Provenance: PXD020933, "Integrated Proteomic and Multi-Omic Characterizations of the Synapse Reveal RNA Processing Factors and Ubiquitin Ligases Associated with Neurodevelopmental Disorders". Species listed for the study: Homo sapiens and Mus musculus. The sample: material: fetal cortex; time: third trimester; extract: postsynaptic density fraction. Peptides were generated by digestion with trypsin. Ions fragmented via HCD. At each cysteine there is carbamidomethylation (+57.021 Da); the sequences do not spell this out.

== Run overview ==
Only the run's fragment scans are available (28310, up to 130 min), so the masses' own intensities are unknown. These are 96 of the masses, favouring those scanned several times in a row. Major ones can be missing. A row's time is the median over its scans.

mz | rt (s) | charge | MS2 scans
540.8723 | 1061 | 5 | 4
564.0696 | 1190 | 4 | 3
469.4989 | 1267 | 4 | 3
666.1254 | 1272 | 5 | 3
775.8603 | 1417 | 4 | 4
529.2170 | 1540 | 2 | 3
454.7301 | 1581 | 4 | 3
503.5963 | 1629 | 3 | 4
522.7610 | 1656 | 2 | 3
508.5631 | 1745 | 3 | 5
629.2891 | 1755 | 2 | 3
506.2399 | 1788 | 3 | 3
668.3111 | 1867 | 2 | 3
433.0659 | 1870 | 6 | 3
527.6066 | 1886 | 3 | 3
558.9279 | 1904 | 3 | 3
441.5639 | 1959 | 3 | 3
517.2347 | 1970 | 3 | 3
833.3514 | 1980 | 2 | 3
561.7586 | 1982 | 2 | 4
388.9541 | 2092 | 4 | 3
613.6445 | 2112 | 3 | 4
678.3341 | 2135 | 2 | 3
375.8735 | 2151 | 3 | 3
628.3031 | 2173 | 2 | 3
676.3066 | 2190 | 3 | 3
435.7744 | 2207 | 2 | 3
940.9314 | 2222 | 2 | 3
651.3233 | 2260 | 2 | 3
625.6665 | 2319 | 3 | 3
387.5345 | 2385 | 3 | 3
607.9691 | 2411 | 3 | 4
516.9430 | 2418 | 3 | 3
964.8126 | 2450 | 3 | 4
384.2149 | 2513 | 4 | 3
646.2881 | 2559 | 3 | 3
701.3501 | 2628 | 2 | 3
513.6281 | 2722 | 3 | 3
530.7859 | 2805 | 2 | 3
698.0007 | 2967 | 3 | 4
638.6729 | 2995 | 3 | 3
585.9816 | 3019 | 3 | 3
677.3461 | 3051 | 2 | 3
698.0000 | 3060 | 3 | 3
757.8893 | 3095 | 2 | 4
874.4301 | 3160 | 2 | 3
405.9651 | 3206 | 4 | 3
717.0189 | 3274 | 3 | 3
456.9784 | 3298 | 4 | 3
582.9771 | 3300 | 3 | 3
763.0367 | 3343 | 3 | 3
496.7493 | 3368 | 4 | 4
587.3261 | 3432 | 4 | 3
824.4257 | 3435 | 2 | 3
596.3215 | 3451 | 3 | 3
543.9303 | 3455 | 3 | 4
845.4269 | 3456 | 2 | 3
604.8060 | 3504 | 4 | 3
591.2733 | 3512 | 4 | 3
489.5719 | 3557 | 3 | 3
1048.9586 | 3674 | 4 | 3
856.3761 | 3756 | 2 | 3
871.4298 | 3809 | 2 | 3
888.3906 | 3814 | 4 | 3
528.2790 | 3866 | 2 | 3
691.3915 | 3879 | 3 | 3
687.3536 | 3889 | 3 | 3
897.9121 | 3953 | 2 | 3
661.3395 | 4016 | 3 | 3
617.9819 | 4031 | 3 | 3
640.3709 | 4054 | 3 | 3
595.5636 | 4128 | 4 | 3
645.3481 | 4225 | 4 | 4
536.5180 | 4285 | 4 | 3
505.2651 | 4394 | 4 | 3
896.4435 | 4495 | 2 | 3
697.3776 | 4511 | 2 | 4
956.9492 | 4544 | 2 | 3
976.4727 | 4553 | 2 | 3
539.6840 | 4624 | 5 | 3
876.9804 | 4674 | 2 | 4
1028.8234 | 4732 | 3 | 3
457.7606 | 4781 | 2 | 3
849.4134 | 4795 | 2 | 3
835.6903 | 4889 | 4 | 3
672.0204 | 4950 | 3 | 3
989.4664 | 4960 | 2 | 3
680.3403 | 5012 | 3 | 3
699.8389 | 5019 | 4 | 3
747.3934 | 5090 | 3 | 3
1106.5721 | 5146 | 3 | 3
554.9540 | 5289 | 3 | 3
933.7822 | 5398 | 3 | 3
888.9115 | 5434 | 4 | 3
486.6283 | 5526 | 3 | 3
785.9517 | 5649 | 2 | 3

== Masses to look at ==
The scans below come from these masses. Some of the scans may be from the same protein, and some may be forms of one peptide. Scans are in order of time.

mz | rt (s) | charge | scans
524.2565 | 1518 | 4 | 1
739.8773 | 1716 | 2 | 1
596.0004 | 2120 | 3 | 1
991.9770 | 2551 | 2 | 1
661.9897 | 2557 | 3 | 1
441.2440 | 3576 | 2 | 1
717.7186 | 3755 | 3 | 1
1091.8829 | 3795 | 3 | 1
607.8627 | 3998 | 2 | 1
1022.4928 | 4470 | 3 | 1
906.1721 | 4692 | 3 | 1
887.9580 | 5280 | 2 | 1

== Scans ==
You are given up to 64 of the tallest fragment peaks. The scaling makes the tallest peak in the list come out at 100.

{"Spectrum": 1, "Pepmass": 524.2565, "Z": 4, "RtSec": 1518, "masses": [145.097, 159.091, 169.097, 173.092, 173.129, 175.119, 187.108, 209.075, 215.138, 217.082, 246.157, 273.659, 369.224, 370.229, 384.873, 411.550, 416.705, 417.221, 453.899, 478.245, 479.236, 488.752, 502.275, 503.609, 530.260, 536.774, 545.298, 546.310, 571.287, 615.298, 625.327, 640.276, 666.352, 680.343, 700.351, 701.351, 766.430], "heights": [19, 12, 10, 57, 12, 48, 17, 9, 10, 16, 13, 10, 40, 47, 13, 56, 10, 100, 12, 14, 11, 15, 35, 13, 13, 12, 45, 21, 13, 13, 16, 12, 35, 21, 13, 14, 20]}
Best hit: no peptide assigned

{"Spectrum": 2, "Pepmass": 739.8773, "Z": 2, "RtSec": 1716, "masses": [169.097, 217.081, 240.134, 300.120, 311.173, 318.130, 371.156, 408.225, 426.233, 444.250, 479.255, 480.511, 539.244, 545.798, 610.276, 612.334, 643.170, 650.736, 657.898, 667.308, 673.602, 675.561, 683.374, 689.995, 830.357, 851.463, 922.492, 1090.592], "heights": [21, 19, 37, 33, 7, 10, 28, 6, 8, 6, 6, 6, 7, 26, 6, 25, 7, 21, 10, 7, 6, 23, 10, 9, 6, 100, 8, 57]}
Best hit: no reliable match

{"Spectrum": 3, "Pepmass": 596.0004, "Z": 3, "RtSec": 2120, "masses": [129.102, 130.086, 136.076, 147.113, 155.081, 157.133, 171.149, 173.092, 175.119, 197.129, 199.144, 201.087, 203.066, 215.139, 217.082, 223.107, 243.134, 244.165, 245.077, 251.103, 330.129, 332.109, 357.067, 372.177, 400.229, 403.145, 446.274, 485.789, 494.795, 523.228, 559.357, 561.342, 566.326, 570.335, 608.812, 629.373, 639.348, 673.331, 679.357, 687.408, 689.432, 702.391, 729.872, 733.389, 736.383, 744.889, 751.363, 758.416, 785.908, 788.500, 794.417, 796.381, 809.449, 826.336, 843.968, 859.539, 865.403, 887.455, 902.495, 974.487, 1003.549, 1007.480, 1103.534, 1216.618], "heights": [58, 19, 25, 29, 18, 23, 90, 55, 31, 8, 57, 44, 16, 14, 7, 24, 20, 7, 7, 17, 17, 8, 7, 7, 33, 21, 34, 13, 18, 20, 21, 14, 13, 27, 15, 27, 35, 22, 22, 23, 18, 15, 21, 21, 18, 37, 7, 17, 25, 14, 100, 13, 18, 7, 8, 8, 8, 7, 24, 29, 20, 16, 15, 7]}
Best hit: VVVNQDKTSQQISALR
Estimated confidence: high, 99%
Source protein: Kinesin-like protein KIF21B (KIF21B, O75037)
Ion assignments: a2 at 171.15 | y1 at 175.12 | b2 at 199.14 | y4 at 446.27 | y5 at 559.36 | y10 2+ at 566.33 | y12-NH3 2+ at 679.36 | y6 at 687.41 | y13-NH3 2+ at 736.38 | y13 2+ at 744.89 | y14-NH3 2+ at 785.91 | y14 2+ at 794.42 | y15 2+ at 843.97 | y8 at 902.50 | y9 at 1003.55
Probable co-eluting peptide: AEELELESEEGATRPK, 3+, precursor 596.63. Ions: y1 at 147.11 | b2 at 201.09 | y2 at 244.17 | b3 at 330.13 | y6 at 629.37 | y7 at 758.42 | y8 at 887.46 | y9 at 974.49 | y10 at 1103.53 | y11 at 1216.62

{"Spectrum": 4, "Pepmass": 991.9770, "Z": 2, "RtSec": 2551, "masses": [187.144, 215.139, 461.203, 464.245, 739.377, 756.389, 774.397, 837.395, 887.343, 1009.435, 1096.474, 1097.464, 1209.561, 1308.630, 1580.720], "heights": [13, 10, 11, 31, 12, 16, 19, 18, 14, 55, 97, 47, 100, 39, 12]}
Best hit: TLTSSGQVISGDACAATSTR
Estimated confidence: fairly high, 90%
Source protein: Kinesin-like protein KIF21B (KIF21B, O75037)
Ion assignments: a2 at 187.14 | b2 at 215.14 | y4 at 464.25 | b8-H2O at 756.39 | b8 at 774.40 | y8 at 837.40 | y10 at 1009.44 | y11 at 1096.47 | y12 at 1209.56 | y13 at 1308.63 | y16 at 1580.72

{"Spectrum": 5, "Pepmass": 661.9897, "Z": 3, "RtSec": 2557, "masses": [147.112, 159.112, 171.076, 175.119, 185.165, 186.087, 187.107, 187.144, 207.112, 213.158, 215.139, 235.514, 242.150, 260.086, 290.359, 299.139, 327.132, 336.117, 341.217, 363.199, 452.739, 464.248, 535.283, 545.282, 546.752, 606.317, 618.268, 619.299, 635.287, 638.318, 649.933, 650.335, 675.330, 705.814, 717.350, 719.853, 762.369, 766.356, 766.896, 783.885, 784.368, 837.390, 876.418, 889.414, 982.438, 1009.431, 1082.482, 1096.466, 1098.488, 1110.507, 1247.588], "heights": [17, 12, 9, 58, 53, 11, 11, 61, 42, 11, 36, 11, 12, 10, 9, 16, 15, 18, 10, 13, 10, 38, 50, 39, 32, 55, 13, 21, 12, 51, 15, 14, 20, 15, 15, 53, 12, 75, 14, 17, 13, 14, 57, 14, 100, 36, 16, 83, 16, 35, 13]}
Best hit: TLTSSGQVISGDACAATSTR isolated at M+1
Estimated confidence: high, 99%
Source protein: Kinesin-like protein KIF21B (KIF21B, O75037)
Ion assignments: y1 at 175.12 | a2 at 187.14 | b2 at 215.14 | SGD internal at 260.09 | QVI internal at 341.22 | y3 at 363.20 | y4 at 464.25 | y5 at 535.28 | y6 at 606.32 | b7 at 675.33 | y7 at 766.36 | y8 at 837.39 | y10 at 1009.43 | y11 at 1096.47

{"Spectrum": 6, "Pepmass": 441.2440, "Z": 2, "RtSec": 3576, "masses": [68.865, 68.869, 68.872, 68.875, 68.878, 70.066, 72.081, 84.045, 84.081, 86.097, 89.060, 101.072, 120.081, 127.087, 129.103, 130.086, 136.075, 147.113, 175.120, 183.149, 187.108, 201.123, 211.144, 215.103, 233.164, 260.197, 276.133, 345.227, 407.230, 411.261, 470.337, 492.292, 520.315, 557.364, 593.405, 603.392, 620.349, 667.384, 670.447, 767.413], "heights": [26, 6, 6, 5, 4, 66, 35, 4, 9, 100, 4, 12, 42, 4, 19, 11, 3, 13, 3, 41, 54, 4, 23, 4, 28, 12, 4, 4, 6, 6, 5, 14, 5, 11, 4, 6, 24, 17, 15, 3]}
Best hit: DVFLM[+15.9949]LK
Estimated confidence: high, 99%
Source protein: Kinesin-like protein KIF2A (KIF2A, O00139)
Ion assignments: immonium V at 72.08 | immonium K-NH3 at 84.08 | immonium L/I at 86.10 | immonium F at 120.08 | y1-H2O at 129.10 | y1-NH3 at 130.09 | y1 at 147.11 | a2 at 187.11 | b2 at 215.10 | y2 at 260.20 | y3 at 407.23 | y4 at 520.32 | y5 at 667.38

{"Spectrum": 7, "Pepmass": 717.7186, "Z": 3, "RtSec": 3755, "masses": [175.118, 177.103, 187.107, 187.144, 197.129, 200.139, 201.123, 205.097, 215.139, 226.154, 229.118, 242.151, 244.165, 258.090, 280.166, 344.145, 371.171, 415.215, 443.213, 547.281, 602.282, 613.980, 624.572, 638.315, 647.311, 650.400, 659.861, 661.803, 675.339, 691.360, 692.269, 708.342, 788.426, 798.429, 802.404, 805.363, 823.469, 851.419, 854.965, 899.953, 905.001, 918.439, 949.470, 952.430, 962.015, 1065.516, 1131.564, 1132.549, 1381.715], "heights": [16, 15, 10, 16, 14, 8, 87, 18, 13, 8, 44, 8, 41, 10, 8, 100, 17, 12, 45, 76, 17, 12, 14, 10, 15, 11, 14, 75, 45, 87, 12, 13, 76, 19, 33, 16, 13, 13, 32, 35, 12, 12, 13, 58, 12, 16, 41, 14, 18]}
Best hit: DLDVITIPSKDVVM[+15.9949]VHEPK
Estimated confidence: fairly high, 90%
Source protein: Kinesin-like protein KIF2A (KIF2A, O00139)
Ion assignments: y3 2+ at 187.11 | a2 at 201.12 | y2-H2O at 226.15 | b2 at 229.12 | y2 at 244.17 | b3 at 344.15 | a4 at 415.22 | b4 at 443.21 | y12 2+ at 691.36 | y14 2+ at 798.43 | y15 2+ at 854.97 | y17 2+ at 962.02 | y12 at 1381.72
Probable co-eluting peptide: LPCIFICENNR, 2+, precursor 718.34. Ions: y1 at 175.12 | b3 at 371.17 | y6 at 805.36 | y7 at 952.43 | y8 at 1065.52

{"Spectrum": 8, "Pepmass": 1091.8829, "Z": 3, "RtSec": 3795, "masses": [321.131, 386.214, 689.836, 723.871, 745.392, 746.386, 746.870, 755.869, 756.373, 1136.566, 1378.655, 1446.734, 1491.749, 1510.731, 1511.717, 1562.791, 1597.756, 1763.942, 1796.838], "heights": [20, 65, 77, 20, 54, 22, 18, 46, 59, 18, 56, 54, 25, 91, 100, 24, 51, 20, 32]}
Best hit: AITSAQGEHQINQIALSPSGTM[+15.9949]LYAASGNAVR isolated at M+1
Estimated confidence: low, 60%
Source protein: Kinesin-like protein KIF21B (KIF21B, O75037), if the peptide is right
Ion assignments: b13 2+ at 689.84 | y15-CH4SO 2+ at 723.87 | y8 at 745.39 | b14 2+ at 746.39 | y15-H2O 2+ at 746.87 | y15 2+ at 755.87 | y15 2+ M+1 at 756.37 | b11 at 1136.57 | b13 at 1378.66 | y15-CH4SO at 1446.73 | b14 at 1491.75 | y15 at 1510.73 | b15 at 1562.79 | y16 at 1597.76

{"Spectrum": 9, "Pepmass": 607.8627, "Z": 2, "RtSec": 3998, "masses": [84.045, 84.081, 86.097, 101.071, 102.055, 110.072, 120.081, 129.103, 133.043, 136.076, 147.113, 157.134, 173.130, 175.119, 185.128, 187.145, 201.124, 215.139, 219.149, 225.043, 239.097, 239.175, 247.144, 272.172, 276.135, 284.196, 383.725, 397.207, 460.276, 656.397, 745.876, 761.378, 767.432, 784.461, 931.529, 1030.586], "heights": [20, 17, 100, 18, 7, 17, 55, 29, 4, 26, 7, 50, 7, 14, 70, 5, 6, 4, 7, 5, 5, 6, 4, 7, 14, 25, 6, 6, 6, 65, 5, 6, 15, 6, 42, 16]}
Best hit: ALVFQPVAELK
Estimated confidence: high, 99%
Source protein: ATP-dependent 6-phosphofructokinase, muscle type (PFKM, P08237)
Ion assignments: immonium E-H2O at 84.05 | immonium K-NH3 at 84.08 | immonium L/I at 86.10 | immonium Q at 101.07 | immonium E at 102.06 | immonium F at 120.08 | y1-H2O at 129.10 | y1 at 147.11 | a2 at 157.13 | b2 at 185.13 | VF-CO internal at 219.15 | VF internal at 247.14 | FQ internal at 276.14 | b3 at 284.20 | y7-H2O 2+ at 383.73 | PVAE internal at 397.21 | y4 at 460.28 | y6 at 656.40 | y7-NH3 at 767.43 | y7 at 784.46 | y8 at 931.53 | y9 at 1030.59

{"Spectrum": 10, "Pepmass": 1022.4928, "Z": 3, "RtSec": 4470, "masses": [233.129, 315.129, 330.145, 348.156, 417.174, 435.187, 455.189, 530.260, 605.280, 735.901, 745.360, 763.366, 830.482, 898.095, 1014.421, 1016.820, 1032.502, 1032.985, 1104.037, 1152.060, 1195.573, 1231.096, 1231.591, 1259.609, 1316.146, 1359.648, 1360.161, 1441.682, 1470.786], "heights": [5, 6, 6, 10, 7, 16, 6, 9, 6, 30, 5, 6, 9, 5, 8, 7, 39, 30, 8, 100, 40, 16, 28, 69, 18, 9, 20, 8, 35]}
Best hit: SPYSLGASPAAPAFGGSPASSMEDASEVIRR
Estimated confidence: fairly high, 90%
Source protein: Kinesin-like protein KIF21B (KIF21B, O75037)
Ion assignments: b3-H2O at 330.15 | b3 at 348.16 | b4-H2O at 417.17 | b4 at 435.19 | b5-H2O at 530.26 | b8-H2O at 745.36 | b8 at 763.37 | y7 at 830.48 | precursor-NH3 3+ at 1016.82 | y20 2+ at 1032.50 | y23 2+ at 1152.06 | y24 2+ at 1195.57 | y25 2+ at 1231.10 | y25 2+ M+1 at 1231.59 | y26 2+ at 1259.61 | y27 2+ at 1316.15 | y28 2+ at 1359.65 | y28 2+ M+1 at 1360.16

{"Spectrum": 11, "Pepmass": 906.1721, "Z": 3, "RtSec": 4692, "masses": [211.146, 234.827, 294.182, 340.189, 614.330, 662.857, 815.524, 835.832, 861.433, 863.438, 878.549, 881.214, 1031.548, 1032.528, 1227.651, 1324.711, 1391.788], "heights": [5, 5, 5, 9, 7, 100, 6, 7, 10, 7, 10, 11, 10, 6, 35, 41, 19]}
Best hit: LKQPIGQIPLESSPPVGLSIEEVER isolated at M+1
Estimated confidence: low, 60%
Source protein: Protocadherin Fat 4 (FAT4, Q6V0I7), if the peptide is right
Ion assignments: PI internal at 211.15 | PPV internal at 294.18 | PLE internal at 340.19 | y11 2+ at 614.33 | y12 2+ at 662.86 | y7 at 861.43 | b8 at 878.55 | y9 at 1031.55 | y11 at 1227.65 | y12 at 1324.71 | b13 at 1391.79

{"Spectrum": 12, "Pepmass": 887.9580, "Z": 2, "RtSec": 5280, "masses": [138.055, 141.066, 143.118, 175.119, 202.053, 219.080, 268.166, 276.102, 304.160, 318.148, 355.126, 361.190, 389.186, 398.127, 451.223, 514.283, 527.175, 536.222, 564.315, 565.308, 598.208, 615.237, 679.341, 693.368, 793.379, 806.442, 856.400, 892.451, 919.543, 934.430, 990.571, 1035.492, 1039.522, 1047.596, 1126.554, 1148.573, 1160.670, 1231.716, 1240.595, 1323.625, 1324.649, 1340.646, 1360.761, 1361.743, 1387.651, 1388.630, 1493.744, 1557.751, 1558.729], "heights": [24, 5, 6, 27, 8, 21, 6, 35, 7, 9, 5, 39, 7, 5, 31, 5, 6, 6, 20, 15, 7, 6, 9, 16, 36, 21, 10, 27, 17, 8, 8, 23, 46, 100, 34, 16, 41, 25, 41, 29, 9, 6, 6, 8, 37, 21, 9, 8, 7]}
Best hit: AGDGNEAIGALIQNYIR
Estimated confidence: high, 99%
Source protein: Kinesin-like protein KIF21B (KIF21B, O75037)
Ion assignments: y1 at 175.12 | b5-NH3 at 398.13 | b6-NH3 at 527.18 | y4 at 565.31 | b7-NH3 at 598.21 | b7 at 615.24 | y5 at 693.37 | y7 at 919.54 | y8 at 990.57 | y9 at 1047.60 | y10 at 1160.67 | y11 at 1231.72 | b14 at 1324.65 | y12 at 1360.76

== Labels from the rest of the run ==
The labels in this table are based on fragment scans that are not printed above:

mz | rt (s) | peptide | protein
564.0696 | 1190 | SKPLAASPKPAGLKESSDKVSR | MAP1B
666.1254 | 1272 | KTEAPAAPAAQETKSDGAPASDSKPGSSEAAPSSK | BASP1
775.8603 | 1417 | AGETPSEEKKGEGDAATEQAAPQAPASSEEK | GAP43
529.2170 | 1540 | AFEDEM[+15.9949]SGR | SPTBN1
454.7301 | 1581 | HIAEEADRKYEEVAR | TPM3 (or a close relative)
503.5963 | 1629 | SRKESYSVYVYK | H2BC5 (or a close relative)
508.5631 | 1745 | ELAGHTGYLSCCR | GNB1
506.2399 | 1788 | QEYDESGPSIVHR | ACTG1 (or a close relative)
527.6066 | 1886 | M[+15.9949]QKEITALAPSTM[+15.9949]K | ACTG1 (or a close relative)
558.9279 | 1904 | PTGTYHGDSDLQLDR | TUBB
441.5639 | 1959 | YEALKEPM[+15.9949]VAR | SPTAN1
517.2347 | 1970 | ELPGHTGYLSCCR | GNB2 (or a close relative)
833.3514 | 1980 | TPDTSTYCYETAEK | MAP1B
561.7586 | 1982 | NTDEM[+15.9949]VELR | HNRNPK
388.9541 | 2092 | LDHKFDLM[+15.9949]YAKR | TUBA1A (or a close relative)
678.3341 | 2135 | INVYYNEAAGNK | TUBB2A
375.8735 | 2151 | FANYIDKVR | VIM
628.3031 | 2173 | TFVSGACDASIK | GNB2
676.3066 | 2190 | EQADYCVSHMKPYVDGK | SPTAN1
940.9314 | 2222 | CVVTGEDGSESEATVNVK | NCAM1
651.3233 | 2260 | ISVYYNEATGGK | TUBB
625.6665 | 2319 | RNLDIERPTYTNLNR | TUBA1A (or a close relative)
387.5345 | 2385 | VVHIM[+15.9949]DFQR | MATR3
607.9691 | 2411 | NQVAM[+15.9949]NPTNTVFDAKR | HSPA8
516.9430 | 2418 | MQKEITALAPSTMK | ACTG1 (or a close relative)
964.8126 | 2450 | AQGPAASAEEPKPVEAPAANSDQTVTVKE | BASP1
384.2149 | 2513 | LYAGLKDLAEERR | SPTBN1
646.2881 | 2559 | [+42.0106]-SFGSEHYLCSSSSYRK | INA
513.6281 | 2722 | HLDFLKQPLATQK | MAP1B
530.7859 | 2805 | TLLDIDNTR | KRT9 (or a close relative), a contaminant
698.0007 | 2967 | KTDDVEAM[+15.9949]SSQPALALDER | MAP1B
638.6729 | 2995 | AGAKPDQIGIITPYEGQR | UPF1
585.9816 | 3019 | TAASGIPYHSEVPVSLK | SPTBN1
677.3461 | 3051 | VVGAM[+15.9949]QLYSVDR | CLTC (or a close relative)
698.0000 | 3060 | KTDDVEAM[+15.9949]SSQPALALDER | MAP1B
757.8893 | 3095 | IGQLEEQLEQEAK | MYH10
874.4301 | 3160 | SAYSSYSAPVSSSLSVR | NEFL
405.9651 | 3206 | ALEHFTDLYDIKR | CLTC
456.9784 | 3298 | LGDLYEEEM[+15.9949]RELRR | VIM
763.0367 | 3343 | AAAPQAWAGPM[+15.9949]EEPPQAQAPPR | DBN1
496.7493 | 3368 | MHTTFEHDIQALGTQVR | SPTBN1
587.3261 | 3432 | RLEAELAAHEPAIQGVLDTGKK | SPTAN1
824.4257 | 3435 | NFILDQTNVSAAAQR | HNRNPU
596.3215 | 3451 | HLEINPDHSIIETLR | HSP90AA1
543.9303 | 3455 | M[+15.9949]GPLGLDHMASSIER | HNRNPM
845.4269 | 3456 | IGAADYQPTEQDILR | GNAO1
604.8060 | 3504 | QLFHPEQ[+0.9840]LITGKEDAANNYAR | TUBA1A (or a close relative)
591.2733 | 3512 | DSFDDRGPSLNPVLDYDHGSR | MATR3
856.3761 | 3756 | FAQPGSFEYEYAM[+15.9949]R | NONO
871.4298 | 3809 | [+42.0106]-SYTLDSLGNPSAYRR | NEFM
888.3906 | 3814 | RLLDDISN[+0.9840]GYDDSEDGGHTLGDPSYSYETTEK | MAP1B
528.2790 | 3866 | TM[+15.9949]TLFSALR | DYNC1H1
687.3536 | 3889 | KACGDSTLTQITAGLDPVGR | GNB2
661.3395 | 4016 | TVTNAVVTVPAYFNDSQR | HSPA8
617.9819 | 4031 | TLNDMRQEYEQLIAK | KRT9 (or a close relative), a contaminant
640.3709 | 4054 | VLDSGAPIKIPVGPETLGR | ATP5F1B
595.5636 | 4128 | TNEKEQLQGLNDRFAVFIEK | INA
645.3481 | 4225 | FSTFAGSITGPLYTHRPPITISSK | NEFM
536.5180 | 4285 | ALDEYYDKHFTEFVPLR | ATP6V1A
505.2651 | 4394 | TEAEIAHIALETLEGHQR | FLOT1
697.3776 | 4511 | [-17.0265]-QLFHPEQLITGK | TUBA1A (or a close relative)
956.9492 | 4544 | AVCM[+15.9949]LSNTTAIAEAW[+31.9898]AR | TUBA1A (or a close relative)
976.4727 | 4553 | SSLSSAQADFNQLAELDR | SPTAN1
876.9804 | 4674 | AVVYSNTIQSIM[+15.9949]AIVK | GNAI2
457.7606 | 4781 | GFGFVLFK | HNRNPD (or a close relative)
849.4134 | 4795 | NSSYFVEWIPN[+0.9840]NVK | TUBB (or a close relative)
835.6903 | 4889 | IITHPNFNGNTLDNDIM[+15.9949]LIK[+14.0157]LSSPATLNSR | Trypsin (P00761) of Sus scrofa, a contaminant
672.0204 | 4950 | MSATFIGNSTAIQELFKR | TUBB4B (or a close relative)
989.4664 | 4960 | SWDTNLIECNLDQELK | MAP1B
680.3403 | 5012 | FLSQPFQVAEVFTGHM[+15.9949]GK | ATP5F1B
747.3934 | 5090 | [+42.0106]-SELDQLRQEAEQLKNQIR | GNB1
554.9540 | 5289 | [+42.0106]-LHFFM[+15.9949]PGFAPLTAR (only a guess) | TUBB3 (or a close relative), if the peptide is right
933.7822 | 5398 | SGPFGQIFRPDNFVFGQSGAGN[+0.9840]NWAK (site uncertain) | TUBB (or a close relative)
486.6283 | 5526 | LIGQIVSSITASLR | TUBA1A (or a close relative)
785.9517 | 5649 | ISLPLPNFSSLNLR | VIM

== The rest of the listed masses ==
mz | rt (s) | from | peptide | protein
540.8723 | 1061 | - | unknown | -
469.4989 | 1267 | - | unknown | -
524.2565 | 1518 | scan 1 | unknown | -
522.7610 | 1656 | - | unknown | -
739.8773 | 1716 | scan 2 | unknown | -
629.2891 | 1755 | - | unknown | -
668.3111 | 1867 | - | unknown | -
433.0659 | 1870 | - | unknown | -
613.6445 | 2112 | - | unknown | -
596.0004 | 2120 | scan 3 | VVVNQDKTSQQISALR | KIF21B
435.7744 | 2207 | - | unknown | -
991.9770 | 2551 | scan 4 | TLTSSGQVISGDACAATSTR | KIF21B
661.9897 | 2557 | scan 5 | TLTSSGQVISGDACAATSTR isolated at M+1 | KIF21B
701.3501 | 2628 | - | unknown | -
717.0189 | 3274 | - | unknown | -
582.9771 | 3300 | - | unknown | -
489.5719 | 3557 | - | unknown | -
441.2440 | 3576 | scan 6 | DVFLM[+15.9949]LK | KIF2A
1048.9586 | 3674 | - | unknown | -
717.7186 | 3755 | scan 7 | DLDVITIPSKDVVM[+15.9949]VHEPK | KIF2A
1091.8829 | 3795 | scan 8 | AITSAQGEHQINQIALSPSGTM[+15.9949]LYAASGNAVR isolated at M+1 (uncertain) | KIF21B, if the peptide is right
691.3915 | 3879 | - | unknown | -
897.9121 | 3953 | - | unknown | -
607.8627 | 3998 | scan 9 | ALVFQPVAELK | PFKM
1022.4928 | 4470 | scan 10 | SPYSLGASPAAPAFGGSPASSMEDASEVIRR | KIF21B
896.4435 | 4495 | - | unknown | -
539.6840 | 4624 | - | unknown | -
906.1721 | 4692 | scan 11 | LKQPIGQIPLESSPPVGLSIEEVER isolated at M+1 (uncertain) | FAT4, if the peptide is right
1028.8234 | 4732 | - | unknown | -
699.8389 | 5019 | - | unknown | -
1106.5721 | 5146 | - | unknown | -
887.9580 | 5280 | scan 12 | AGDGNEAIGALIQNYIR | KIF21B
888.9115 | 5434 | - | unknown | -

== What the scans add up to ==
- Scans 3, 4, 5, 10 and 12: 4 peptides of Kinesin-like protein KIF21B (KIF21B, O75037). These scans cover residues 374-389, 467-483, 513-543 and 1385-1404 of its 1637 residues. Scan 8 may belong here too.
- Scans 6 and 7: 2 peptides of Kinesin-like protein KIF2A (KIF2A, O00139). These scans cover residues 242-260 and 345-351 of its 706 residues.